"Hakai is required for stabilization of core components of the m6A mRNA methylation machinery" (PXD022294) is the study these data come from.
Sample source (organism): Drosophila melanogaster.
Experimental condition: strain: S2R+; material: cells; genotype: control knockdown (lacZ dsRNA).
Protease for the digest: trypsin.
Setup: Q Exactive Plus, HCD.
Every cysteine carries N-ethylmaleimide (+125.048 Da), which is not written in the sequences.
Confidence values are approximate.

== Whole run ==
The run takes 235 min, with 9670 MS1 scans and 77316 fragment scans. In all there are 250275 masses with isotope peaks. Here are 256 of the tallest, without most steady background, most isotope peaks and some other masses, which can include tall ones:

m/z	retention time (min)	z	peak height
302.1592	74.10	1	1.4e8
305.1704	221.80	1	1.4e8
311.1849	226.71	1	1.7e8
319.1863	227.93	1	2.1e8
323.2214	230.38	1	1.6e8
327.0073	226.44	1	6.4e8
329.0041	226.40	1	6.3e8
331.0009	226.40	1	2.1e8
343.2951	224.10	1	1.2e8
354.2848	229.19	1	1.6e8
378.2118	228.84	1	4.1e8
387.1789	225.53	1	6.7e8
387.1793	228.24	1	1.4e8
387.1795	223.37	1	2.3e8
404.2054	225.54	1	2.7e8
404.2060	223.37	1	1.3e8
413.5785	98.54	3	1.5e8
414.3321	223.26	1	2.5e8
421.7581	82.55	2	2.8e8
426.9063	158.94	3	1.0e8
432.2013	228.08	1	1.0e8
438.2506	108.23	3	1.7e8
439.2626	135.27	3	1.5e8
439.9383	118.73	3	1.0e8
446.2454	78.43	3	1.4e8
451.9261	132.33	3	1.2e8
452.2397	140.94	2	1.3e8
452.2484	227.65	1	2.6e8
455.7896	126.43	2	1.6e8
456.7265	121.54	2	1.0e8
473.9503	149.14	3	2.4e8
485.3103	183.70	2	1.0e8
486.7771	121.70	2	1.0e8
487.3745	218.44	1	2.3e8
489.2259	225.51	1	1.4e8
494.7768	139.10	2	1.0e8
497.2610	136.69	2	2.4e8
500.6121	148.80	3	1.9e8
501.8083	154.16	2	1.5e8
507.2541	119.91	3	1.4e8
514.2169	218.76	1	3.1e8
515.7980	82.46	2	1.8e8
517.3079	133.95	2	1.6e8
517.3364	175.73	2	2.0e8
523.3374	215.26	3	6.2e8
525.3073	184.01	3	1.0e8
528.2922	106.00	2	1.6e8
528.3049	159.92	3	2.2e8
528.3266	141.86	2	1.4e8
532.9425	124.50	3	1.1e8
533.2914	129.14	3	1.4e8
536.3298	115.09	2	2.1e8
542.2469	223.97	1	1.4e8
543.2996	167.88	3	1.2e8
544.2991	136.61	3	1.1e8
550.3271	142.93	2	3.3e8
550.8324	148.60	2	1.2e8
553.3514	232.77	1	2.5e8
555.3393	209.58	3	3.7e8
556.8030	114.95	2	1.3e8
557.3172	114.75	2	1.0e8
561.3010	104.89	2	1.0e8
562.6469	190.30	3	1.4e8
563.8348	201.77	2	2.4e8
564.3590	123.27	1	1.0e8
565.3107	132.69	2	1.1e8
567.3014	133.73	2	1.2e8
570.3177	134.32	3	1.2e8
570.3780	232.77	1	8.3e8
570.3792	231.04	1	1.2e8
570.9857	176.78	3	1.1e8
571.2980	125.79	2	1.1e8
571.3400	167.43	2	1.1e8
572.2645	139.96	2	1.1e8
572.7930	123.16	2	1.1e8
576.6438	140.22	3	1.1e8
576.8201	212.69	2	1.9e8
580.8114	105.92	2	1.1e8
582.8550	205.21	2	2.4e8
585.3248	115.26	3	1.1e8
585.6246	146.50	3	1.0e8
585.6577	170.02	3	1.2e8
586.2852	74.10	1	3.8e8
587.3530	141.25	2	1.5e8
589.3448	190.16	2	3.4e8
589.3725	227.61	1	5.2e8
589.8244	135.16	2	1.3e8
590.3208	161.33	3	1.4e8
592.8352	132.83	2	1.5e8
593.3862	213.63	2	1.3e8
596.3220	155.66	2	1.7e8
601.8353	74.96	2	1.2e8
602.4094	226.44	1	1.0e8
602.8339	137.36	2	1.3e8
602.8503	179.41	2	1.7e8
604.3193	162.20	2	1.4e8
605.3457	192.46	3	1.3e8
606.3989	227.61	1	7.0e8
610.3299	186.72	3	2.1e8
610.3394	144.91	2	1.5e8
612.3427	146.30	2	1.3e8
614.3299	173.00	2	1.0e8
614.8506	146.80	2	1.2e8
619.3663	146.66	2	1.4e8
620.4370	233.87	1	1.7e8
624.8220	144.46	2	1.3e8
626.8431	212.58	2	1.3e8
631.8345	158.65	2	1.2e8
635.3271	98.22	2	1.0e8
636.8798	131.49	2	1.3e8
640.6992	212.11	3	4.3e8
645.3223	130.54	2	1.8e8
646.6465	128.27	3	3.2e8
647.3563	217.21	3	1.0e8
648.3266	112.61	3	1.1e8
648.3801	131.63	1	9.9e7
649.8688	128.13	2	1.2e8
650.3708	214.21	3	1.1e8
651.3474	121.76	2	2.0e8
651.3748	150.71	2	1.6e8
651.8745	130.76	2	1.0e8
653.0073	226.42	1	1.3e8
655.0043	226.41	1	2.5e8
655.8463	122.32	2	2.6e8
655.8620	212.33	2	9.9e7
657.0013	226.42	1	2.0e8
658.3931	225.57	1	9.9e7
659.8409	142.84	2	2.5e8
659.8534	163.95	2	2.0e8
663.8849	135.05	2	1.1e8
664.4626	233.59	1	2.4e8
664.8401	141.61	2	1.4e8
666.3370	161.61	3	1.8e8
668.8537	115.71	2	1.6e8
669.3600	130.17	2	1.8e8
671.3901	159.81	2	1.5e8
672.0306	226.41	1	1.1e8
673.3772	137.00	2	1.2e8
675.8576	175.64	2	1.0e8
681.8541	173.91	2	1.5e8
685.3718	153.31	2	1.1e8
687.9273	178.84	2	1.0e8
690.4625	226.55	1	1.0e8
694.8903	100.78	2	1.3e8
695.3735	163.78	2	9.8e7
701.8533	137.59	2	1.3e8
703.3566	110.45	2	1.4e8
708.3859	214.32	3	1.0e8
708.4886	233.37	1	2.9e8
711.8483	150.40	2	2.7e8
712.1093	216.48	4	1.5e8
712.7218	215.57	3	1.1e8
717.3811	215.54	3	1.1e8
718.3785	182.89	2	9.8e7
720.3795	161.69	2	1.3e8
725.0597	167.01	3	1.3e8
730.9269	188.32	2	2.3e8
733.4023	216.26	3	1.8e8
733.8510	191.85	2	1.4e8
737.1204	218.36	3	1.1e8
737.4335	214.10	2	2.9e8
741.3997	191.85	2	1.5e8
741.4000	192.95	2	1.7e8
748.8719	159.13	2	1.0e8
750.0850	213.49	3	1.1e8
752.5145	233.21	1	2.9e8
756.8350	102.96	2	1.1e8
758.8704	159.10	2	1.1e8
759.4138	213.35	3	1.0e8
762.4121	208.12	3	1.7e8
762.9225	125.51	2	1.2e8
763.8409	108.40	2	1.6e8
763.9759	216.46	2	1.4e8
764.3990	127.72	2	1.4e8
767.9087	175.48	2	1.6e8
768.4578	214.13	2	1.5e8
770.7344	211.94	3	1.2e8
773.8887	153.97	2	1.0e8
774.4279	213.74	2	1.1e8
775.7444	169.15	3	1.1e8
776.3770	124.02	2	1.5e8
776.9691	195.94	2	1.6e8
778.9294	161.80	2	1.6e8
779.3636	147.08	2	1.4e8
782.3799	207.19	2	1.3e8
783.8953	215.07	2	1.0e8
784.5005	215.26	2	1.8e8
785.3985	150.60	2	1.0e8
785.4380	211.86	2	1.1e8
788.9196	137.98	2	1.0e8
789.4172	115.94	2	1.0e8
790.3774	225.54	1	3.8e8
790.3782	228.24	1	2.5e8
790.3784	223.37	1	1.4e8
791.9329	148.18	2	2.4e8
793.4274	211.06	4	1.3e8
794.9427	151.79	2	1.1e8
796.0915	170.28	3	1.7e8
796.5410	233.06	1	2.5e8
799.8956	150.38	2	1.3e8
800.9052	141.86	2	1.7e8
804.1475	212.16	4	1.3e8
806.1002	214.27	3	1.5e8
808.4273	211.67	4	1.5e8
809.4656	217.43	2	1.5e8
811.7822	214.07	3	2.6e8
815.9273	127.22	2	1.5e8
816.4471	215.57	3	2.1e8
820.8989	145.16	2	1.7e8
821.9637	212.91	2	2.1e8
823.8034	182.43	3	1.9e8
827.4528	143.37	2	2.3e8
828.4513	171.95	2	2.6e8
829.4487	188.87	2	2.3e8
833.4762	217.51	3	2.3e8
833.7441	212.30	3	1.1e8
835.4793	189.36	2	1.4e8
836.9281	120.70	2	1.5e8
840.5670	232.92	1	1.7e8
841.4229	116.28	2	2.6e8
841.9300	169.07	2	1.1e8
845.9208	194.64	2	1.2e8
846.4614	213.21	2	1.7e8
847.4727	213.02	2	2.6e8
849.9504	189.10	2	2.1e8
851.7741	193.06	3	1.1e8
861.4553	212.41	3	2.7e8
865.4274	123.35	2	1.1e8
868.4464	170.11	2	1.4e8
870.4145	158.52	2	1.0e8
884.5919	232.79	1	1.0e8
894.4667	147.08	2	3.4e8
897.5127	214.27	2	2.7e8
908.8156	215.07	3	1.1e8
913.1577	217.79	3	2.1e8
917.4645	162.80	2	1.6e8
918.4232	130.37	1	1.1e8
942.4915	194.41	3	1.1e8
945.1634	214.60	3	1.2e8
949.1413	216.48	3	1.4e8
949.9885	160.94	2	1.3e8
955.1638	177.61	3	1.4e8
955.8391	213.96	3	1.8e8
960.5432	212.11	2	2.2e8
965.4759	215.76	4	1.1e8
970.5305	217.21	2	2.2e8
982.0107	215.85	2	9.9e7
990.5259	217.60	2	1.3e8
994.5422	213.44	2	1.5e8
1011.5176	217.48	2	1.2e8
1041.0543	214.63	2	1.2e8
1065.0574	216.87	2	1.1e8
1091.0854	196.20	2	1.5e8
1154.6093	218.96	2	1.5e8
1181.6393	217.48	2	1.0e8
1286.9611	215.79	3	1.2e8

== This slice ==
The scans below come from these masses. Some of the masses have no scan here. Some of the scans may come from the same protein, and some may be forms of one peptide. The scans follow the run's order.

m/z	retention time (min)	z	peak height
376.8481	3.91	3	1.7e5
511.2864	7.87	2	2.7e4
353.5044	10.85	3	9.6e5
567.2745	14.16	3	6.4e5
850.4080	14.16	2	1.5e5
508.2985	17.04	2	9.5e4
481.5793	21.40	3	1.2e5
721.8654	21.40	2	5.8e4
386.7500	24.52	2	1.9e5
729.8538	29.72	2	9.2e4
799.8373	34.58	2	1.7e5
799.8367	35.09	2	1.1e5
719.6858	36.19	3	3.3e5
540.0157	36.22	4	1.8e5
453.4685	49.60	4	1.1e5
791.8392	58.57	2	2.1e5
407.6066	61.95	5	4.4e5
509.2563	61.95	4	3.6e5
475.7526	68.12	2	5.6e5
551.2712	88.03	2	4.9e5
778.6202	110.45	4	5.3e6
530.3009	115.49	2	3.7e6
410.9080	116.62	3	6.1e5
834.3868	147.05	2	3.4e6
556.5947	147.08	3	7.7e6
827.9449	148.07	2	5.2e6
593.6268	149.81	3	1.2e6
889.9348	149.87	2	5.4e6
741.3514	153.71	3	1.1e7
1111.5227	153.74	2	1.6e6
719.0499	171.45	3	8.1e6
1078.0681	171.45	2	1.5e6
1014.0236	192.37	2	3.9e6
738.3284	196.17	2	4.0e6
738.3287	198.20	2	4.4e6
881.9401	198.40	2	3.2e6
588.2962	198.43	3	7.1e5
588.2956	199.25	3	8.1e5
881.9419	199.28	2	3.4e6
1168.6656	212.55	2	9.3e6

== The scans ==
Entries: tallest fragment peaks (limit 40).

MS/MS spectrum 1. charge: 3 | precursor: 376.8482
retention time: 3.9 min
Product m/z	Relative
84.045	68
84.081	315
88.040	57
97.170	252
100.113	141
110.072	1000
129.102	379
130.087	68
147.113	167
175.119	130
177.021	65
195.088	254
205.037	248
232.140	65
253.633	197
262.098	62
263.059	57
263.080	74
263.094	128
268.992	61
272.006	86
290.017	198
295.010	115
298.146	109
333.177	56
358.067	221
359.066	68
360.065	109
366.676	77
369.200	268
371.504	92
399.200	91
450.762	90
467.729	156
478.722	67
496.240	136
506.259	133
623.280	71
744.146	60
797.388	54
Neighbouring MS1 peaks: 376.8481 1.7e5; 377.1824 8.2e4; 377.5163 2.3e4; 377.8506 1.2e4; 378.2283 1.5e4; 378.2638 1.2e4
Candidate: HGHGPHHHGR 99%
Source protein: IP13321p (Dmel\CG15784, Q9W4C1)
Labelled peaks: 110.072: immonium H, 175.119: y1, 195.088: b2, 232.140: y2, 253.633: y4^2, 369.200: y3, 399.200: y7^2, 467.729: y8^2, 496.240: y9^2, 506.259: y4, 623.280: b6, 797.388: y7

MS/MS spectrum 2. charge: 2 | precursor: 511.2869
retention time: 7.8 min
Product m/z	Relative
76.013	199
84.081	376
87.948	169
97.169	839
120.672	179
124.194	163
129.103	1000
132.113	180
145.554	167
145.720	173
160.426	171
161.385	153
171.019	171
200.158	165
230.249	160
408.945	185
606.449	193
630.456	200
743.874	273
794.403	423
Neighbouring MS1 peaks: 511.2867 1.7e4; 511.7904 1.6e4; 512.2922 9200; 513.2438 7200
Candidate: KVEEFLTR 60%
Source protein: Uncharacterized protein, isoform A (Dmel\CG11286, Q9VI02), if the peptide is right
Labelled peaks: 84.081: immonium K-NH3, 794.403: y6

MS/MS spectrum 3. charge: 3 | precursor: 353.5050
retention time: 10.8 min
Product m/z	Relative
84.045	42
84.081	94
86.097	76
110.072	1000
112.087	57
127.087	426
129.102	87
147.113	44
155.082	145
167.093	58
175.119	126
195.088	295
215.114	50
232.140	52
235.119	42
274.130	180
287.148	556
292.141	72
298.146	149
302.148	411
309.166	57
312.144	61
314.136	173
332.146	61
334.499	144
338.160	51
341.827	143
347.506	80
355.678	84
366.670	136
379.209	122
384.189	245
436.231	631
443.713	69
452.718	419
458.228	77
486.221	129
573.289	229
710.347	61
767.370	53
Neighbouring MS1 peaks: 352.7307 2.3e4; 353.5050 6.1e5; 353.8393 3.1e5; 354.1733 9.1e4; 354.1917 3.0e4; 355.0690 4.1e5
Candidate: GPHGHHGFGR 99%
Source protein: IP13321p (Dmel\CG15784, Q9W4C1)
Labelled peaks: 110.072: immonium H, 112.087: immonium R-NH3, 127.087: a2, 155.082: b2, 167.093: internal-HG-CO, 175.119: y1, 195.088: internal-HG, 215.114: y2-NH3, 232.140: y2, 235.119: internal-PH, 274.130: b3-H2O, 287.148: y5^2, 292.141: b3, 302.148: y8^3, 312.144: b6^2, 332.146: internal-HGH, 334.499: y9^3, 347.506: precursor-H2O^3, 355.678: y6^2, 379.209: y3, 384.189: y7^2, 436.231: y4, 452.718: y8^2, 458.228: a5, 486.221: b5, 573.289: y5, 710.347: y6, 767.370: y7

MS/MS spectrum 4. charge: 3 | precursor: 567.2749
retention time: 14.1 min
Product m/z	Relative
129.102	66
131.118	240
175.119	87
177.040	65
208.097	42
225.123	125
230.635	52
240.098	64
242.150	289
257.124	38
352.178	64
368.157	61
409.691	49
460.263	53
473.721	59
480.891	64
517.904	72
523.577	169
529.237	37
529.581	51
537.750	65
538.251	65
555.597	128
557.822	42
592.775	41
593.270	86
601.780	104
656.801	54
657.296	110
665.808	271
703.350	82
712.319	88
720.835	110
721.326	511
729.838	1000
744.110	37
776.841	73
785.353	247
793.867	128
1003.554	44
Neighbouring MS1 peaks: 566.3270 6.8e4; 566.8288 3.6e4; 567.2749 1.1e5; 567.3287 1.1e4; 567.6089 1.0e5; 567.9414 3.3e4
Candidate: LQQQQQQDQDRER 99%
Source protein: IP13321p (Dmel\CG15784, Q9W4C1)
Labelled peaks: 175.119: y1, 225.123: b2-NH3, 230.635: y3^2, 242.150: b2, 257.124: internal-QQ, 352.178: y5^2, 409.691: y6^2, 460.263: y3, 473.721: y7^2, 529.237: y8-NH3^2, 529.581: y12^3, 537.750: y8^2, 538.251: y8^2+i, 592.775: y9-H2O^2, 593.270: y9-NH3^2, 601.780: y9^2, 656.801: y10-H2O^2, 657.296: y10-NH3^2, 665.808: y10^2, 703.350: y5, 720.835: y11-H2O^2, 721.326: y11-NH3^2, 729.838: y11^2, 785.353: y12-NH3^2, 793.867: y12^2

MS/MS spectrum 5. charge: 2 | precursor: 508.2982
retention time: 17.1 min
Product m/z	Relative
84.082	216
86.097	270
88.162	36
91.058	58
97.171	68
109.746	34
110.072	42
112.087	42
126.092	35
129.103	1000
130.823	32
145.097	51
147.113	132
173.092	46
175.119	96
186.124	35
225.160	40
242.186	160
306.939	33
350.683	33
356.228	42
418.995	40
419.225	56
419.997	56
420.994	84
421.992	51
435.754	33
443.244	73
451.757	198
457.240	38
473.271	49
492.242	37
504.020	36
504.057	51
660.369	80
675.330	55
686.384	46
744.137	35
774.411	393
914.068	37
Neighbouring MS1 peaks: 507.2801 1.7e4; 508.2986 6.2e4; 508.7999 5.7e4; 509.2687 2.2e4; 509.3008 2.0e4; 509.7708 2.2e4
Candidate: LKNLQSNAK 90%
Source protein: Probable DNA mismatch repair protein Msh6 (Msh6, Q9VUM0)
Labelled peaks: 84.082: immonium K-NH3, 86.097: immonium L/I, 129.103: y1-H2O, 147.113: y1, 225.160: b2-NH3, 242.186: b2, 356.228: b3, 419.225: y4, 443.244: y8-NH3^2, 451.757: y8^2, 660.369: y6, 774.411: y7

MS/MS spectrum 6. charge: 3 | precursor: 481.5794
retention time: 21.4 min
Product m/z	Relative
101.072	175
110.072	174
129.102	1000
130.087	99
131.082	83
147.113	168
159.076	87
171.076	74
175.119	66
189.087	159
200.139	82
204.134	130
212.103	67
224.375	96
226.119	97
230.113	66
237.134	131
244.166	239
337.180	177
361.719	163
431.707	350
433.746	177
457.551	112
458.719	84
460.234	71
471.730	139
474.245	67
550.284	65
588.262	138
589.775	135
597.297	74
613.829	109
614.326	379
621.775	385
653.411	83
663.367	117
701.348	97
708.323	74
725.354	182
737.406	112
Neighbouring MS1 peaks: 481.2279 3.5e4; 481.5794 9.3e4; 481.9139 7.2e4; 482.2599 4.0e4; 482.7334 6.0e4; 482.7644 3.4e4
Candidate: SEKENLQNQQPK 99%
Source protein: Probable DNA mismatch repair protein Msh6 (Msh6, Q9VUM0)
Labelled peaks: 101.072: immonium Q, 129.102: y1-H2O, 130.087: y1-NH3, 147.113: y1, 189.087: a2, 244.166: y2, 588.262: b5, 597.297: y5-NH3, 613.829: y10^2, 614.326: y5, 701.348: b6, 725.354: y6-NH3

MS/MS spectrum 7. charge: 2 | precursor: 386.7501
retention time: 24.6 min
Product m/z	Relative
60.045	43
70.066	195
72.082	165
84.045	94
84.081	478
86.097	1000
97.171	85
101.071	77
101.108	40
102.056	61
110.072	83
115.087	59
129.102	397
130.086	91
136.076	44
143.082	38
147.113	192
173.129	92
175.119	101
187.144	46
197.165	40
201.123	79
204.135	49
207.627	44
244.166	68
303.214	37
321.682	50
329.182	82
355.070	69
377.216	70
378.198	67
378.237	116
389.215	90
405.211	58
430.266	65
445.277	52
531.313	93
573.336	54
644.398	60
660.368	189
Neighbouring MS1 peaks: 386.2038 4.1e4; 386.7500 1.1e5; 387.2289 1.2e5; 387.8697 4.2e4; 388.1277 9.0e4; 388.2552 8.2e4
Candidate: KLTPSVK 80%
Source protein: Probable DNA mismatch repair protein Msh6 (Msh6, Q9VUM0), if the peptide is right
Labelled peaks: 60.045: immonium S, 70.066: immonium P, 72.082: immonium V, 84.081: immonium K-NH3, 86.097: immonium L/I, 101.108: a1, 129.102: y1-H2O, 130.086: y1-NH3, 147.113: y1, 378.237: precursor-NH3^2, 430.266: y4, 531.313: y5, 644.398: y6

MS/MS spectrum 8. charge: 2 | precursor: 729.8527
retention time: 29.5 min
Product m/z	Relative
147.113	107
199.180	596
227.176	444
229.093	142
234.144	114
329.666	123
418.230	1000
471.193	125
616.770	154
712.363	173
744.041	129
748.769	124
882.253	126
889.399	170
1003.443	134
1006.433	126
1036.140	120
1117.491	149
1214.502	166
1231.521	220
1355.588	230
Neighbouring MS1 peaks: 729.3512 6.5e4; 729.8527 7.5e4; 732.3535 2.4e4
Candidate: ILNNNNNNEPSSK with an M+1 precursor 99%
Source protein: Probable DNA mismatch repair protein Msh6 (Msh6, Q9VUM0)
Labelled peaks: 147.113: y1, 199.180: a2, 227.176: b2, 229.093: internal-NN, 234.144: y2, 418.230: y4, 889.399: y8, 1003.443: y9, 1117.491: y10, 1214.502: y11-NH3, 1231.521: y11

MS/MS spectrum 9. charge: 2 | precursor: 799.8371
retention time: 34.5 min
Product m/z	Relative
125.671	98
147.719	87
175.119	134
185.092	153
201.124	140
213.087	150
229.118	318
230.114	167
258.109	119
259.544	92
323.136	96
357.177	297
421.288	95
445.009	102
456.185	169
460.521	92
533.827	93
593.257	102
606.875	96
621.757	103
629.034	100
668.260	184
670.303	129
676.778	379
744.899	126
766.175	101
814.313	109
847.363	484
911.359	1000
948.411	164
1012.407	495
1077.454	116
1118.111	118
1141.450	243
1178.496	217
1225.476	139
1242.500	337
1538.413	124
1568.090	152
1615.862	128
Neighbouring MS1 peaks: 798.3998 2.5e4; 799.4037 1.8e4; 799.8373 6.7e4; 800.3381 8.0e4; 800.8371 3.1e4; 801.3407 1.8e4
Candidate: VEQTETPDM[+15.9949]M[+15.9949]TER 99%
Source protein: Probable DNA mismatch repair protein Msh6 (Msh6, Q9VUM0)
Labelled peaks: 175.119: y1, 185.092: internal-PD-CO, 201.124: a2, 213.087: internal-PD, 229.118: b2, 230.114: internal-QT, 258.109: internal-EQ, 357.177: b3, 456.185: y7^2, 621.757: y10^2, 670.303: b6-H2O, 676.778: y11-H2O^2, 814.313: y6, 847.363: y7-CH4SO, 911.359: y7, 948.411: y8-CH4SO, 1012.407: y8, 1077.454: y9-CH4SO, 1141.450: y9, 1178.496: y10-CH4SO, 1225.476: y10-NH3, 1242.500: y10

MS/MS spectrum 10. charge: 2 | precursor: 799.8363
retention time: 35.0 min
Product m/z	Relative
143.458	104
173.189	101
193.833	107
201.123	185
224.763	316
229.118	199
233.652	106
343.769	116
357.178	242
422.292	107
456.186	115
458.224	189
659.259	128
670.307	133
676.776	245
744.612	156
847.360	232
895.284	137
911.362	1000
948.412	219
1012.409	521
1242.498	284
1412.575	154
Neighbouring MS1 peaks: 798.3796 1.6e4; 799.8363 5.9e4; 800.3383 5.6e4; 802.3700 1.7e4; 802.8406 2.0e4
Same precursor as scan 9 and at about the same time. Shared peaks include that scan's b2, b3, y7, y7^2, y8 and y10.
Candidate: VEQTETPDM[+15.9949]M[+15.9949]TER 90%
Source protein: Probable DNA mismatch repair protein Msh6 (Msh6, Q9VUM0)
Labelled peaks: 201.123: a2, 229.118: b2, 357.178: b3, 456.186: y7^2, 458.224: b4, 670.307: b6-H2O, 676.776: y11-H2O^2, 847.360: y7-CH4SO, 911.362: y7, 948.412: y8-CH4SO, 1012.409: y8, 1242.498: y10

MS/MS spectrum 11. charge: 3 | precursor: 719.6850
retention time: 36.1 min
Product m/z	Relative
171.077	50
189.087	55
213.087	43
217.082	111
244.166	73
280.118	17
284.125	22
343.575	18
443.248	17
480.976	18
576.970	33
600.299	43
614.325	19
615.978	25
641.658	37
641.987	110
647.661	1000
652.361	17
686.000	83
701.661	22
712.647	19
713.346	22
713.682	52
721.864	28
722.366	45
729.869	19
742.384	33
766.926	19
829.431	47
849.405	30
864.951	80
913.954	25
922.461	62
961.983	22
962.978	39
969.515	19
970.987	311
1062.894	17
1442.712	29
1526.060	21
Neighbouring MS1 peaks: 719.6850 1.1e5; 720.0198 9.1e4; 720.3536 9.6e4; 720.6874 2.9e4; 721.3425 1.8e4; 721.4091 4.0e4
Against scan 6, the neutral mass is about 714.32 Da heavier. Recurring here: that scan's y2 and y5. Moved by the same mass, divided by the ion's charge: that scan's y10^2 to 970.987 (y17^2 here).
Candidate: TDPDASKSEKENLQNQQPK 99%
Source protein: Probable DNA mismatch repair protein Msh6 (Msh6, Q9VUM0)
Labelled peaks: 189.087: a2, 217.082: b2, 244.166: y2, 284.125: internal-PDA, 614.325: y5, 647.661: y17^3, 686.000: y18^3, 713.346: y12-NH3^2, 713.682: precursor-H2O^3, 721.864: y12^2, 722.366: y12^2+i, 742.384: y6, 829.431: y14^2, 864.951: y15^2, 913.954: y16-NH3^2, 922.461: y16^2, 961.983: y17-H2O^2, 969.515: y8, 970.987: y17^2, 1442.712: y12

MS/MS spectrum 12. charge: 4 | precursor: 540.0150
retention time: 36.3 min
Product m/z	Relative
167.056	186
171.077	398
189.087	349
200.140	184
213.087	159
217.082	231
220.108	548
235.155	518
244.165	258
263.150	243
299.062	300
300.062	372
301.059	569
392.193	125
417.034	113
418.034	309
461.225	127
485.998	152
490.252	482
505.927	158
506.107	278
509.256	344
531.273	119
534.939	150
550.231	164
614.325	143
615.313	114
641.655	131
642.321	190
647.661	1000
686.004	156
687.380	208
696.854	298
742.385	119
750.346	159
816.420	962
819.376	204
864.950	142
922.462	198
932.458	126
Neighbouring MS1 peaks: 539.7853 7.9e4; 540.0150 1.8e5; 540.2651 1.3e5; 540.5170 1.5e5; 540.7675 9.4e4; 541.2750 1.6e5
The same neutral mass as scan 11, in a different charge state and at about the same time. Shared peaks include scan 11's b2, y2, y5, y6, y15^2, y16^2, y17^3 and y18^3.
Candidate: TDPDASKSEKENLQNQQPK 90%
Source protein: Probable DNA mismatch repair protein Msh6 (Msh6, Q9VUM0)
Labelled peaks: 189.087: a2, 217.082: b2, 244.165: y2, 485.998: y17^4, 614.325: y5, 615.313: y16^3, 647.661: y17^3, 686.004: y18^3, 742.385: y6, 864.950: y15^2, 922.462: y16^2

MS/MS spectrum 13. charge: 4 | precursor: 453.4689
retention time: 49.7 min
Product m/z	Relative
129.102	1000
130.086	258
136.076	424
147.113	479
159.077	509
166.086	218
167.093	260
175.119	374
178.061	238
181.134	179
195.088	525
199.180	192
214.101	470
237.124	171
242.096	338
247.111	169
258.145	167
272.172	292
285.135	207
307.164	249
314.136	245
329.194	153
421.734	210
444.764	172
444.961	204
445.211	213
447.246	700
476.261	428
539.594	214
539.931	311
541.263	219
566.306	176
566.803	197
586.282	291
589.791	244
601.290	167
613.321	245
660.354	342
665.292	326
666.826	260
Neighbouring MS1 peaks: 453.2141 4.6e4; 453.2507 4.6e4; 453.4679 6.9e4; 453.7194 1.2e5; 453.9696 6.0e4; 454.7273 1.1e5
Candidate: GHHFGPPHGHHHFGPR 99%
Source protein: IP13321p (Dmel\CG15784, Q9W4C1)
Labelled peaks: 167.093: a2, 175.119: y1, 195.088: b2, 272.172: y2, 307.164: y5^2, 314.136: b3-H2O, 329.194: y3, 476.261: y4, 539.594: y14^3, 539.931: y14^3+i, 541.263: y9^2, 589.791: y10^2, 613.321: y5, 666.826: y12^2

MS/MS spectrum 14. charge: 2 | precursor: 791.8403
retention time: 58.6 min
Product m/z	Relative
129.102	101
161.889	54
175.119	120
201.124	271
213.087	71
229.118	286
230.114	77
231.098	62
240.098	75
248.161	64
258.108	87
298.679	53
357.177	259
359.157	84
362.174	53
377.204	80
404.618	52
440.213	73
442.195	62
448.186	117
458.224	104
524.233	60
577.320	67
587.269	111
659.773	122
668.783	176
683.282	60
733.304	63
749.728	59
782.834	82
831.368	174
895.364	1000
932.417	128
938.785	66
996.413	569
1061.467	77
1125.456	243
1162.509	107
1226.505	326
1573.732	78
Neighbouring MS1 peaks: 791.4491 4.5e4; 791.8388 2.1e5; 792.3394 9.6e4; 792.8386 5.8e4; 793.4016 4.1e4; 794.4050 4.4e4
Compared with scan 10, the neutral mass is about 15.99 Da lighter. The peaks in common include that scan's b2, b3 and b4. Moved by the same mass, divided by the ion's charge: that scan's y7 to 895.364, y7^2 to 448.186, y8 to 996.413, y10 to 1226.505.
Candidate: VEQTETPDMM[+15.9949]TER 50%; else VEQTETPDM[+15.9949]MTER 45%
Source protein: Probable DNA mismatch repair protein Msh6 (Msh6, Q9VUM0)
Labelled peaks (first sequence): 175.119: y1, 201.124: a2, 213.087: internal-PD, 229.118: b2, 230.114: internal-QT, 231.098: internal-TE, 240.098: internal-EQ-H2O, 258.108: internal-EQ, 357.177: b3, 359.157: internal-EQT, 440.213: b4-H2O, 448.186: y7^2, 458.224: b4, 587.269: b5, 668.783: y11-H2O^2, 683.282: y5, 733.304: y12-H2O^2, 782.834: precursor-H2O^2, 831.368: y7-CH4SO, 895.364: y7, 932.417: y8-CH4SO, 996.413: y8, 1125.456: y9, 1162.509: y10-CH4SO, 1226.505: y10

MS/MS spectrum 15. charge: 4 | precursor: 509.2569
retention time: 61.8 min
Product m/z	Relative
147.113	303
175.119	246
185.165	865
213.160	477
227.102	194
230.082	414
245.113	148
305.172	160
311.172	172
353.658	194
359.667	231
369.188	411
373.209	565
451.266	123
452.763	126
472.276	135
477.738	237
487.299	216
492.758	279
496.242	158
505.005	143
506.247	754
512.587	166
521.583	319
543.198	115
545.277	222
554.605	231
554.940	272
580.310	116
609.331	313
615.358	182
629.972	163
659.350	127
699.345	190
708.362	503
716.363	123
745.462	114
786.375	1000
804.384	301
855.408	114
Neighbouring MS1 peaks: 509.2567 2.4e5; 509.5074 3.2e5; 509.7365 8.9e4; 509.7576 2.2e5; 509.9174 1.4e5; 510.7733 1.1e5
Candidate: RPDHPDYDKSTLHVPEK 99%
Source protein: Probable DNA mismatch repair protein Msh6 (Msh6, Q9VUM0)
Labelled peaks: 147.113: y1, 245.113: b4-NH3^2, 305.172: y5^2, 359.667: b6^2, 369.188: b3, 373.209: y3, 451.266: internal-TLHV, 472.276: y4, 505.005: precursor-NH3^4, 506.247: b4, 521.583: b13^3, 554.605: b14^3, 554.940: b14^3+i, 609.331: y5, 629.972: b16^3, 716.363: y12^2

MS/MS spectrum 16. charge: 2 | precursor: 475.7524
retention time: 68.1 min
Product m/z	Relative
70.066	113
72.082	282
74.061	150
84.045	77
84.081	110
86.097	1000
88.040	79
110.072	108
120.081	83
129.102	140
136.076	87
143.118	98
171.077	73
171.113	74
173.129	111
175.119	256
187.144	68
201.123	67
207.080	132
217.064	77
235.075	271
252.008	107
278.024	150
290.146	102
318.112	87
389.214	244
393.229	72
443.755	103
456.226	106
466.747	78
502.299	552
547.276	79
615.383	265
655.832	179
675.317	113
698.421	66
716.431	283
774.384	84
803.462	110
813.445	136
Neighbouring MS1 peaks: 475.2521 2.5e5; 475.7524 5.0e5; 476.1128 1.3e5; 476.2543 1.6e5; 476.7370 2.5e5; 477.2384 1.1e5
Candidate: M[+15.9949]STILVDR 99%
Source protein: Probable DNA mismatch repair protein Msh6 (Msh6, Q9VUM0)
Labelled peaks: 72.082: immonium V, 74.061: immonium T, 86.097: immonium L/I, 88.040: immonium D, 171.077: b2-CH4SO, 175.119: y1, 207.080: a2, 217.064: b2-H2O, 235.075: b2, 290.146: y2, 318.112: b3-H2O, 389.214: y3, 393.229: y7-H2O^2, 443.755: precursor-CH4SO^2, 466.747: precursor-H2O^2, 502.299: y4, 615.383: y5, 698.421: y6-H2O, 716.431: y6, 803.462: y7

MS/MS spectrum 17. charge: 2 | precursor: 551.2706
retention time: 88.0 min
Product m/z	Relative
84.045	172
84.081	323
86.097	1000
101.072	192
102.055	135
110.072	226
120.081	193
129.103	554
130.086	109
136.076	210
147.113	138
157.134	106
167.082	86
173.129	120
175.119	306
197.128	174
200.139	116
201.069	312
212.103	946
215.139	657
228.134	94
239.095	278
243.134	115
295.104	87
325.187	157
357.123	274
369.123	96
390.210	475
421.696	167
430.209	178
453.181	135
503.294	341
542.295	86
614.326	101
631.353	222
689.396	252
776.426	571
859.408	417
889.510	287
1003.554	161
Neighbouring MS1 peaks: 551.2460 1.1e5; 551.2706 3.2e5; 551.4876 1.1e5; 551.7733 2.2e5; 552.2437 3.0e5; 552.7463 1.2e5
Candidate: EICQITNR 99%
Source protein: Probable DNA mismatch repair protein Msh6 (Msh6, Q9VUM0)
Labelled peaks: 84.045: immonium E-H2O, 86.097: immonium L/I, 101.072: immonium Q, 102.055: a1, 175.119: y1, 215.139: a2, 243.134: b2, 357.123: internal-CQ, 390.210: y3, 421.696: y6-NH3^2, 430.209: y6^2, 453.181: b3-H2O, 503.294: y4, 614.326: y5-NH3, 631.353: y5, 859.408: y6

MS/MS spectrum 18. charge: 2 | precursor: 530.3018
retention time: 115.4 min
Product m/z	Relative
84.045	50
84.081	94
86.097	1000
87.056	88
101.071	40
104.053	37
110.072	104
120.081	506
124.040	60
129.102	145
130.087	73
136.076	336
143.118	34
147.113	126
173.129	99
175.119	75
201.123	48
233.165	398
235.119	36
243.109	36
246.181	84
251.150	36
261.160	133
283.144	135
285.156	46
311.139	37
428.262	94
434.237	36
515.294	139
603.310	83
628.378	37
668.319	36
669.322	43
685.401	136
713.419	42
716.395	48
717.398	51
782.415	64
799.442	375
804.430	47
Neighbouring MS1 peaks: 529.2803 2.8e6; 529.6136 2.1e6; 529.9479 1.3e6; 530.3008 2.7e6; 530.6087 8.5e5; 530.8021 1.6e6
Candidate: FLNGLSPGVR 99%
Source protein: Probable DNA mismatch repair protein Msh6 (Msh6, Q9VUM0)
Labelled peaks: 86.097: immonium L/I, 87.056: immonium N, 120.081: immonium F, 173.129: internal-LS-CO, 175.119: y1, 201.123: internal-LS, 233.165: a2, 261.160: b2, 285.156: internal-LNG, 428.262: y4, 515.294: y5, 628.378: y6, 685.401: y7, 782.415: y8-NH3, 799.442: y8

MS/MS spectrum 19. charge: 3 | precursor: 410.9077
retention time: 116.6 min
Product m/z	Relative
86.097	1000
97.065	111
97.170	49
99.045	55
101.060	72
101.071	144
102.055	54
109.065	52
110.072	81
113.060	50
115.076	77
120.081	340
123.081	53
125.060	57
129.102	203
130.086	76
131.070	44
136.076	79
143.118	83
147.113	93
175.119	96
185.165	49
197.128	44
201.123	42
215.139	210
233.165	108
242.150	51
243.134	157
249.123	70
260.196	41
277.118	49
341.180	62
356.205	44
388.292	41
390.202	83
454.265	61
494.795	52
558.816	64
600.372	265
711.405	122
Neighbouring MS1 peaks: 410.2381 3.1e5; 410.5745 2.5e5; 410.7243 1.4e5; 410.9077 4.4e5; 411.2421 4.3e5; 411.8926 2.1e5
Candidate: LEFLQPDKIK 99%
Source protein: Probable DNA mismatch repair protein Msh6 (Msh6, Q9VUM0)
Labelled peaks: 86.097: immonium L/I, 101.071: immonium Q, 102.055: immonium E, 120.081: immonium F, 129.102: y1-H2O, 130.086: y1-NH3, 147.113: y1, 215.139: a2, 242.150: internal-LQ, 243.134: b2, 249.123: internal-EF-CO, 260.196: y2, 277.118: internal-EF, 341.180: internal-PDK, 356.205: y6-NH3^2, 388.292: y3, 390.202: b3, 454.265: internal-PDKI, 494.795: y8^2, 600.372: y5, 711.405: y6-NH3

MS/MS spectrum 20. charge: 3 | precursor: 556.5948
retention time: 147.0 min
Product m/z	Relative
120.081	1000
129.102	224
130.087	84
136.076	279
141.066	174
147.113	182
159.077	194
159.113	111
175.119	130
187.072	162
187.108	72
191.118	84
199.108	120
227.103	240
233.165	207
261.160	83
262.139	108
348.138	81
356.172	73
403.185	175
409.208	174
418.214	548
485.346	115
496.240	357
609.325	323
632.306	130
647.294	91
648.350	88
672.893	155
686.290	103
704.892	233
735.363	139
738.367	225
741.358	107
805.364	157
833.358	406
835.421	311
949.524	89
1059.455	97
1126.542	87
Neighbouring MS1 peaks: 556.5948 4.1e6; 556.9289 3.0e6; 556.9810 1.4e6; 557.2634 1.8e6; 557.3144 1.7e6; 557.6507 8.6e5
Candidate: GEFAHSGFPEISFDK 99%
Source protein: Probable DNA mismatch repair protein Msh6 (Msh6, Q9VUM0)
Labelled peaks: 120.081: immonium F, 129.102: y1-H2O, 130.087: y1-NH3, 147.113: y1, 159.077: a2, 187.072: b2, 199.108: internal-PE-CO, 227.103: internal-PE, 262.139: y2, 356.172: internal-FAH, 409.208: y3, 418.214: y7^2, 496.240: y4, 609.325: y5, 632.306: y11^2, 686.290: b7, 738.367: y6, 741.358: y13^2, 805.364: a8, 833.358: b8, 835.421: y7, 1059.455: b10, 1126.542: y10

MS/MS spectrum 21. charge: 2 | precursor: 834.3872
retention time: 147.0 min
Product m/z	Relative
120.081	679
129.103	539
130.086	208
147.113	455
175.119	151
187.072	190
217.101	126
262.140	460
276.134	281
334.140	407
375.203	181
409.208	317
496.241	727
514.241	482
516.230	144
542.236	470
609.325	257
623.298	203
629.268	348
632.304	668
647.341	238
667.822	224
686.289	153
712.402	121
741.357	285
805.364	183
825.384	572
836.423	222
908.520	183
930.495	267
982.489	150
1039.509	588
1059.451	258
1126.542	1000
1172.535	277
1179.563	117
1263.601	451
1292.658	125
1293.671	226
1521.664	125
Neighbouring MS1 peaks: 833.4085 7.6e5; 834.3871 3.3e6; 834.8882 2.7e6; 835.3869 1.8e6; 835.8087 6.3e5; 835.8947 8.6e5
Same neutral mass as scan 20, at another charge and at about the same time. The peaks in common include scan 20's y1, y2, y3, y4, y5, y10, y11^2 and y13^2.
Candidate: GEFAHSGFPEISFDK 98%
Source protein: Probable DNA mismatch repair protein Msh6 (Msh6, Q9VUM0)
Labelled peaks: 120.081: immonium F, 129.103: y1-H2O, 130.086: y1-NH3, 147.113: y1, 187.072: b2, 262.140: y2, 334.140: b3, 409.208: y3, 496.241: y4, 514.241: a5, 542.236: b5, 609.325: y5, 623.298: y11-H2O^2, 629.268: b6, 632.304: y11^2, 667.822: y12^2, 686.289: b7, 741.357: y13^2, 825.384: precursor-H2O^2, 982.489: y8, 1039.509: y9, 1059.451: b10, 1126.542: y10, 1172.535: b11, 1263.601: y11, 1521.664: b14

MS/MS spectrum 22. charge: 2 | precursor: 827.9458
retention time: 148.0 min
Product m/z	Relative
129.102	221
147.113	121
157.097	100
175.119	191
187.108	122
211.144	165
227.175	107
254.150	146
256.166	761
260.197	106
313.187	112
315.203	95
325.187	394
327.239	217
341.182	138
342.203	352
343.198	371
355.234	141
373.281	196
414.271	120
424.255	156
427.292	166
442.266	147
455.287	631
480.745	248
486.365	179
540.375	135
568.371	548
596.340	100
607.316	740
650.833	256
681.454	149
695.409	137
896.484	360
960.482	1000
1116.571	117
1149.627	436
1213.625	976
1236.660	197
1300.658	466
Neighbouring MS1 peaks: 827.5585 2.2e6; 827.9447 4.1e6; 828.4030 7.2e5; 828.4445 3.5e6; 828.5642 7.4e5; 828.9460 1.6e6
Candidate: no peptide assigned

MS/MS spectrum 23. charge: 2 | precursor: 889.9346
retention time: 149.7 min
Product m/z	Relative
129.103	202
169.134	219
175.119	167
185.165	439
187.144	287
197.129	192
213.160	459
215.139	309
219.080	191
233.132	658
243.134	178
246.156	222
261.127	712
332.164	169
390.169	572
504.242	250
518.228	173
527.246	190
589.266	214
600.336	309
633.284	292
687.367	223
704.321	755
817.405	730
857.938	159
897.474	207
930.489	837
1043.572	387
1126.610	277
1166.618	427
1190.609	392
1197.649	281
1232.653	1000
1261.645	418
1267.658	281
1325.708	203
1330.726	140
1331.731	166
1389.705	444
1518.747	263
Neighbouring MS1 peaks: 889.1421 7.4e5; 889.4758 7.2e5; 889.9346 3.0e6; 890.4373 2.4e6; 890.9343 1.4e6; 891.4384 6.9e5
Candidate: M[+15.9949]LEQAM[+15.9949]ILLAEEEAR 99%
Source protein: IP13321p (Dmel\CG15784, Q9W4C1)
Labelled peaks: 175.119: y1, 197.129: b2-CH4SO, 215.139: internal-LE-CO, 219.080: internal-AM[+15.9949], 233.132: a2, 243.134: internal-LE, 246.156: y2, 261.127: b2, 332.164: internal-AM[+15.9949]I, 390.169: b3, 504.242: y4, 518.228: b4, 589.266: b5, 633.284: y5, 704.321: y6, 817.405: y7, 857.938: precursor-CH4SO^2, 930.489: y8, 1043.572: y9, 1126.610: y10-CH4SO, 1190.609: y10, 1197.649: y11-CH4SO, 1261.645: y11, 1325.708: y12-CH4SO, 1389.705: y12, 1518.747: y13

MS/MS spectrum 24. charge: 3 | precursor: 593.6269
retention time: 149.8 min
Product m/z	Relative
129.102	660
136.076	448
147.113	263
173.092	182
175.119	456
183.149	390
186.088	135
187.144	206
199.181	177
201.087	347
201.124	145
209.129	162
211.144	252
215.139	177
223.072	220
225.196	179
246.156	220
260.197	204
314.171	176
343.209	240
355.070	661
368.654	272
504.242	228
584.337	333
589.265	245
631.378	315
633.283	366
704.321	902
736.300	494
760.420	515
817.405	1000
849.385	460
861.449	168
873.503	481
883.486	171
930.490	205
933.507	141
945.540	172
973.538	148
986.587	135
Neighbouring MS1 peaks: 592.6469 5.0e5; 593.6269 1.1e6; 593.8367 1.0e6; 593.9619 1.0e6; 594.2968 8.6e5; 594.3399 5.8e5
The same neutral mass as scan 23, in a different charge state and at about the same time. The peaks in common include that scan's b5, y1, y2, y4, y5, y6, y7 and y8.
Candidate: M[+15.9949]LEQAM[+15.9949]ILLAEEEAR 99%
Source protein: IP13321p (Dmel\CG15784, Q9W4C1)
Labelled peaks: 175.119: y1, 246.156: y2, 314.171: internal-LAE, 504.242: y4, 589.265: b5, 633.283: y5, 704.321: y6, 736.300: b6, 817.405: y7, 849.385: b7, 930.490: y8

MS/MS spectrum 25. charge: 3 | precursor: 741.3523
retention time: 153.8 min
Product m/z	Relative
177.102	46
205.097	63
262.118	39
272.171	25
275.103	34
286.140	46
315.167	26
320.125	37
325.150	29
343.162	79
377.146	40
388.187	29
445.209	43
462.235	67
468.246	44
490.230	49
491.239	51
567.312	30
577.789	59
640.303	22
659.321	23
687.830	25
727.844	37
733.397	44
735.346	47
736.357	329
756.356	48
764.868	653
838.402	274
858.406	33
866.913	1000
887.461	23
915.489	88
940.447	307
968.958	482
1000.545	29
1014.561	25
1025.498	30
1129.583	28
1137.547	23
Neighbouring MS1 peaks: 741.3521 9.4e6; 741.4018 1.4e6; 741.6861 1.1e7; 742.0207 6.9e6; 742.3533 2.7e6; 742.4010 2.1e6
Candidate: GDLGFGFGPGYGYGYGQTRPR 99%
Source protein: IP13321p (Dmel\CG15784, Q9W4C1)
Labelled peaks: 177.102: internal-GF-CO, 205.097: internal-GF, 262.118: internal-GFG, 272.171: y2, 286.140: b3, 315.167: a4, 325.150: b4-H2O, 343.162: b4, 462.235: a5, 490.230: b5, 577.789: y10^2, 659.321: y11^2, 687.830: y12^2, 727.844: y13-NH3^2, 735.346: precursor-H2O^3, 736.357: y13^2, 756.356: y14-NH3^2, 764.868: y14^2, 838.402: y15^2, 858.406: y16-NH3^2, 866.913: y16^2, 940.447: y17^2, 968.958: y18^2, 1025.498: y19^2, 1137.547: y10-NH3

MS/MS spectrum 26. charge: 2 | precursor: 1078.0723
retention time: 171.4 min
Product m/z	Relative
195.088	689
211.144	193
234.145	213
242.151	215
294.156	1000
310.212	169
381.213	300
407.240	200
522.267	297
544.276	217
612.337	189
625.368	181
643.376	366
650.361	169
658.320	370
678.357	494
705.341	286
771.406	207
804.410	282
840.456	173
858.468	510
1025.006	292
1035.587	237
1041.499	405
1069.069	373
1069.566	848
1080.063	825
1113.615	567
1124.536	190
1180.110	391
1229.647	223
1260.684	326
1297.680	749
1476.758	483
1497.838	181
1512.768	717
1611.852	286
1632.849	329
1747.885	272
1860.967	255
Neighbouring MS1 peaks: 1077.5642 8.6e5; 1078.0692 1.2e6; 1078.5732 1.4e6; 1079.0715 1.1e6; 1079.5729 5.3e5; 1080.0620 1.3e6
Candidate: KLNTSVGGTPTNTLLNYFSK 90%
Source protein: Probable DNA mismatch repair protein Msh6 (Msh6, Q9VUM0)
Labelled peaks: 234.145: y2, 381.213: y3, 544.276: y4, 625.368: b6-H2O, 643.376: b6, 658.320: y5, 771.406: y6, 840.456: b9-H2O, 858.468: b9, 1069.069: precursor-H2O^2, 1069.566: precursor-NH3^2, 1297.680: y11, 1497.838: b15, 1512.768: y14

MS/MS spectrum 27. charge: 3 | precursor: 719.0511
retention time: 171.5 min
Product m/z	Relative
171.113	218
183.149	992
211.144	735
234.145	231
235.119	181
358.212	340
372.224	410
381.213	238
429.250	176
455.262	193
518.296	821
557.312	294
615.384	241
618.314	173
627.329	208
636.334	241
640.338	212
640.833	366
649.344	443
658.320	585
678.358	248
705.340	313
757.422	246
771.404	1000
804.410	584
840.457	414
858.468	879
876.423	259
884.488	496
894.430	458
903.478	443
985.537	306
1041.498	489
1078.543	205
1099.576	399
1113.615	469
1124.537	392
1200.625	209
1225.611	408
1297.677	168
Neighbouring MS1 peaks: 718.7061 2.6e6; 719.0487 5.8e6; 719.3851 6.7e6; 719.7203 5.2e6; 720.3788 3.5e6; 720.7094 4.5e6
Same neutral mass as scan 26, in a different charge state and at about the same time. Recurring here: that scan's b9, y2, y3, y5, y6 and y11.
Candidate: KLNTSVGGTPTNTLLNYFSK 99%
Source protein: Probable DNA mismatch repair protein Msh6 (Msh6, Q9VUM0)
Labelled peaks: 234.145: y2, 381.213: y3, 627.329: b13-H2O^2, 636.334: b13^2, 640.338: y11-H2O^2, 640.833: y11-NH3^2, 649.344: y11^2, 658.320: y5, 757.422: b8, 771.404: y6, 840.457: b9-H2O, 858.468: b9, 884.488: y7, 985.537: y8, 1099.576: y9, 1200.625: y10, 1297.677: y11

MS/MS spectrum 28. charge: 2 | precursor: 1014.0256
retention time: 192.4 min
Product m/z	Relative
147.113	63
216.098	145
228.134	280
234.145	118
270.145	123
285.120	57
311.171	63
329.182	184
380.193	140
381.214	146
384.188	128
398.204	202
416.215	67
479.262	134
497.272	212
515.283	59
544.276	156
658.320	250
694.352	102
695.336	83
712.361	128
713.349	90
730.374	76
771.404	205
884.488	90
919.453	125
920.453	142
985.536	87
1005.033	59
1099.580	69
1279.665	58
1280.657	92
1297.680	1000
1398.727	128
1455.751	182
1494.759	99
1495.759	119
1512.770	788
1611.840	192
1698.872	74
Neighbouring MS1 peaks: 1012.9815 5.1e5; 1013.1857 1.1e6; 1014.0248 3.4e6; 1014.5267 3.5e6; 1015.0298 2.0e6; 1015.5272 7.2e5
Relative to scan 26, the neutral mass is about 128.09 Da lighter. Shared peaks include that scan's y2, y3, y4, y5, y6, y11 and y14. Shifted by that mass: scan 26's b6 to 515.283 (b5 here), b9 to 730.374 (b8 here).
Candidate: LNTSVGGTPTNTLLNYFSK 99%
Source protein: Probable DNA mismatch repair protein Msh6 (Msh6, Q9VUM0)
Labelled peaks: 147.113: y1, 216.098: internal-NT, 228.134: b2, 234.145: y2, 311.171: b3-H2O, 329.182: b3, 381.214: y3, 398.204: b4-H2O, 416.215: b4, 497.272: b5-H2O, 515.283: b5, 544.276: y4, 658.320: y5, 712.361: b8-H2O, 713.349: b8-NH3, 730.374: b8, 771.404: y6, 884.488: y7, 985.536: y8, 1099.580: y9, 1279.665: y11-H2O, 1280.657: y11-NH3, 1297.680: y11, 1398.727: y12, 1455.751: y13, 1494.759: y14-H2O, 1495.759: y14-H2O+i, 1512.770: y14, 1611.840: y15, 1698.872: y16

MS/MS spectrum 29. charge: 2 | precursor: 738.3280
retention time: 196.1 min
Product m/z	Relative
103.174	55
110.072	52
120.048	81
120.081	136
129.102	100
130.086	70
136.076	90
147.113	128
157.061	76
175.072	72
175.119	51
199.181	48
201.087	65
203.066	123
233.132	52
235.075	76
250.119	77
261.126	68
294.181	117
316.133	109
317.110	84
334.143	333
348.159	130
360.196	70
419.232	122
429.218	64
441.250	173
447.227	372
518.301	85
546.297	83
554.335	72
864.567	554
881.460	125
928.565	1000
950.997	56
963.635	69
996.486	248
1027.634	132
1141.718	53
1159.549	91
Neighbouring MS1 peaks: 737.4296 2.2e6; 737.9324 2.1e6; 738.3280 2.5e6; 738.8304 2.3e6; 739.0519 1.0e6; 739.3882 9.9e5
Candidate: SDNYDCVLFFK 99%
Source protein: Probable DNA mismatch repair protein Msh6 (Msh6, Q9VUM0)
Labelled peaks: 120.081: immonium F, 129.102: y1-H2O, 130.086: y1-NH3, 136.076: immonium Y, 147.113: y1, 175.072: a2, 203.066: b2, 294.181: y2, 317.110: b3, 441.250: y3, 554.335: y4, 881.460: y6, 996.486: y7, 1159.549: y8
Likely co-fragmented peptide: VSM[+15.9949]IVPIVM[+15.9949]LAIR (2+), giving 175.119: y1, 334.143: b3, 447.227: b4, 546.297: b5, 928.565: y8, 1027.634: y9

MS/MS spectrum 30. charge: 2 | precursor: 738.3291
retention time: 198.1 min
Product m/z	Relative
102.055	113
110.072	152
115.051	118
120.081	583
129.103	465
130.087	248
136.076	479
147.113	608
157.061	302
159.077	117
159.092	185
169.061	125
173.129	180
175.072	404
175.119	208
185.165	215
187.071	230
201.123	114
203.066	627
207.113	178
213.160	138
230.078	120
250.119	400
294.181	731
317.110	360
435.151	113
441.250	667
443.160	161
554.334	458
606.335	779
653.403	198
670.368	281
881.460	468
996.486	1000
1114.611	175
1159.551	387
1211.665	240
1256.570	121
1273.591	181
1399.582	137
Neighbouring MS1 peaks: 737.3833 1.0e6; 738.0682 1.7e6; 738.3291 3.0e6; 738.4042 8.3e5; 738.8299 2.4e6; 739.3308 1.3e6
The same precursor as scan 29, but 2 min later. Recurring here: scan 29's b3, y1, y2, y3, y4, y6, y7 and y8.
Candidate: SDNYDCVLFFK 99%
Source protein: Probable DNA mismatch repair protein Msh6 (Msh6, Q9VUM0)
Labelled peaks: 120.081: immonium F, 129.103: y1-H2O, 130.087: y1-NH3, 136.076: immonium Y, 147.113: y1, 175.072: a2, 185.165: internal-VL-CO, 203.066: b2, 213.160: internal-VL, 230.078: internal-DN, 294.181: y2, 317.110: b3, 441.250: y3, 443.160: internal-DCV, 554.334: y4, 653.403: y5, 881.460: y6, 996.486: y7, 1159.551: y8, 1256.570: y9-NH3, 1273.591: y9

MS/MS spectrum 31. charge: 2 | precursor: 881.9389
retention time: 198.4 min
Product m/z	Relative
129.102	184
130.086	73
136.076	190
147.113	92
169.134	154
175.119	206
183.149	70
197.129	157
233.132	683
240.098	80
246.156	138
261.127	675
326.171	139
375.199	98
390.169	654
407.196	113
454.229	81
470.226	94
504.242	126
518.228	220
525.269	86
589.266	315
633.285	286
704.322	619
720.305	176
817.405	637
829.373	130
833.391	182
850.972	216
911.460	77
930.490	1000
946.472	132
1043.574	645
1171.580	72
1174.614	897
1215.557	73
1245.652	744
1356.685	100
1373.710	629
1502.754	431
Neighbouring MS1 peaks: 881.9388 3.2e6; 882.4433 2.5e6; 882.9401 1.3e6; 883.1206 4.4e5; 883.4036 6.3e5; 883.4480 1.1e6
Against scan 23, the neutral mass is about 15.99 Da lighter. Shared peaks include that scan's y1, y2, y4, y5, y6, y7, y8 and y9. Shifted by that mass: scan 23's y10 to 1174.614, y11 to 1245.652, y12 to 1373.710, y13 to 1502.754.
Candidate: M[+15.9949]LEQAMILLAEEEAR 99%
Source protein: IP13321p (Dmel\CG15784, Q9W4C1)
Labelled peaks: 175.119: y1, 197.129: b2-CH4SO, 233.132: a2, 246.156: y2, 261.127: b2, 326.171: b3-CH4SO, 375.199: y3, 390.169: b3, 454.229: b4-CH4SO, 504.242: y4, 518.228: b4, 525.269: b5-CH4SO, 589.266: b5, 633.285: y5, 704.322: y6, 720.305: b6, 817.405: y7, 833.391: b7, 930.490: y8, 946.472: b8, 1043.574: y9, 1174.614: y10, 1245.652: y11, 1356.685: y12-NH3, 1373.710: y12, 1502.754: y13

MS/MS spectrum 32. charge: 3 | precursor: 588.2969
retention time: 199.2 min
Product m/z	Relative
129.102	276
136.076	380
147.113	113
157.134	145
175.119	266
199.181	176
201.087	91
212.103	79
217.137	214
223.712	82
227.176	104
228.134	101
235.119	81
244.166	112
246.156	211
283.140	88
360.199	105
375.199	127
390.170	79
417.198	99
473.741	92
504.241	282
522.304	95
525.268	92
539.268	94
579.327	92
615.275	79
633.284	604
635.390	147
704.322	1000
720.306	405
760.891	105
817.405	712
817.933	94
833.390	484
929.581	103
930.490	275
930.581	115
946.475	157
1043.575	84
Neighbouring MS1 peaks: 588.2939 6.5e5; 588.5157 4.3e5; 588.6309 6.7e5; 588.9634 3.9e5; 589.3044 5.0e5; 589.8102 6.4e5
The same neutral mass as scan 31, at another charge. The peaks in common include that scan's y2, y3, y4, y5, y6, y7, y8 and y9.
Candidate: M[+15.9949]LEQAMILLAEEEAR 95%
Source protein: IP13321p (Dmel\CG15784, Q9W4C1)
Labelled peaks: 175.119: y1, 199.181: internal-IL-CO, 201.087: internal-AE, 227.176: internal-IL, 246.156: y2, 375.199: y3, 390.170: b3, 504.241: y4, 525.268: b5-CH4SO, 615.275: y5-H2O, 633.284: y5, 704.322: y6, 720.306: b6, 817.405: y7, 833.390: b7, 930.490: y8, 946.475: b8, 1043.575: y9

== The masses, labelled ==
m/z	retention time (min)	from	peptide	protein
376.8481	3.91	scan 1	HGHGPHHHGR	IP13321p (Q9W4C1)
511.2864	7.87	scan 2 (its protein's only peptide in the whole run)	KVEEFLTR (uncertain)	Uncharacterized protein, isoform A (Q9VI02), if the peptide is right (rests on one peptide)
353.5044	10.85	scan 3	GPHGHHGFGR	IP13321p (Q9W4C1)
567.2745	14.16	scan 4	LQQQQQQDQDRER	IP13321p (Q9W4C1)
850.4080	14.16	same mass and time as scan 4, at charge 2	LQQQQQQDQDRER	IP13321p (Q9W4C1)
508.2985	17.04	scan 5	LKNLQSNAK	Msh6
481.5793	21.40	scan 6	SEKENLQNQQPK	Msh6
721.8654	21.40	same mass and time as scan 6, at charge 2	SEKENLQNQQPK	Msh6
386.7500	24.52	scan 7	KLTPSVK (uncertain)	Msh6, if the peptide is right
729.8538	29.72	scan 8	ILNNNNNNEPSSK with an M+1 precursor	Msh6
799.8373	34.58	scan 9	VEQTETPDM[+15.9949]M[+15.9949]TER	Msh6
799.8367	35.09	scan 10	VEQTETPDM[+15.9949]M[+15.9949]TER	Msh6
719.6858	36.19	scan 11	TDPDASKSEKENLQNQQPK	Msh6
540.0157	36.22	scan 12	TDPDASKSEKENLQNQQPK	Msh6
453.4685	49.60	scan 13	GHHFGPPHGHHHFGPR	IP13321p (Q9W4C1)
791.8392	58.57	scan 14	VEQTETPDMM[+15.9949]TER (site uncertain)	Msh6
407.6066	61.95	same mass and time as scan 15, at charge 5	RPDHPDYDKSTLHVPEK	Msh6
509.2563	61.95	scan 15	RPDHPDYDKSTLHVPEK	Msh6
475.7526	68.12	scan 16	M[+15.9949]STILVDR	Msh6
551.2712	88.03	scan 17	EICQITNR	Msh6
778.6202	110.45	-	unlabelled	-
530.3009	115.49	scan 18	FLNGLSPGVR	Msh6
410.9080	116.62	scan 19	LEFLQPDKIK	Msh6
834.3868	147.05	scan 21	GEFAHSGFPEISFDK	Msh6
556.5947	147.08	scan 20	GEFAHSGFPEISFDK	Msh6
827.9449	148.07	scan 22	unlabelled	-
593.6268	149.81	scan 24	M[+15.9949]LEQAM[+15.9949]ILLAEEEAR	IP13321p (Q9W4C1)
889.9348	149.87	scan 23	M[+15.9949]LEQAM[+15.9949]ILLAEEEAR	IP13321p (Q9W4C1)
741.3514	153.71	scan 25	GDLGFGFGPGYGYGYGQTRPR	IP13321p (Q9W4C1)
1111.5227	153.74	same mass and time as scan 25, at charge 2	GDLGFGFGPGYGYGYGQTRPR	IP13321p (Q9W4C1)
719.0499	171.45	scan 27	KLNTSVGGTPTNTLLNYFSK	Msh6
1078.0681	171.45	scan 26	KLNTSVGGTPTNTLLNYFSK	Msh6
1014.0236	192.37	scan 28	LNTSVGGTPTNTLLNYFSK	Msh6
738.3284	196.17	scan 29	SDNYDCVLFFK	Msh6
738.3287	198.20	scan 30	SDNYDCVLFFK	Msh6
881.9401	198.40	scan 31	M[+15.9949]LEQAMILLAEEEAR	IP13321p (Q9W4C1)
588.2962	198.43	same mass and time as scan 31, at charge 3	M[+15.9949]LEQAMILLAEEEAR	IP13321p (Q9W4C1)
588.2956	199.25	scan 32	M[+15.9949]LEQAMILLAEEEAR	IP13321p (Q9W4C1)
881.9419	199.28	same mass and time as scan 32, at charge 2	M[+15.9949]LEQAMILLAEEEAR	IP13321p (Q9W4C1)
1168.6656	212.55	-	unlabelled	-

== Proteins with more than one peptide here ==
- Scans 1, 3, 4, 13, 23, 24, 25, 31 and 32: 6 peptides of IP13321p (Dmel\CG15784, Q9W4C1). These scans cover residues 7-19, 66-80, 175-184, 202-211, 294-314 and 409-424 of its 554 residues.
- Scans 5, 6, 8, 9, 10, 11, 12, 14, 15, 16, 17, 18, 19, 20, 21, 26, 27, 28, 29 and 30: 14 peptides of Probable DNA mismatch repair protein Msh6 (Msh6, Q9VUM0). These scans cover residues 4-23, 38-56, 159-171, 191-199, 225-234, 240-266, 273-283, 309-331, 338-350 and 366-373 of its 1190 residues. Scan 7 may belong here too.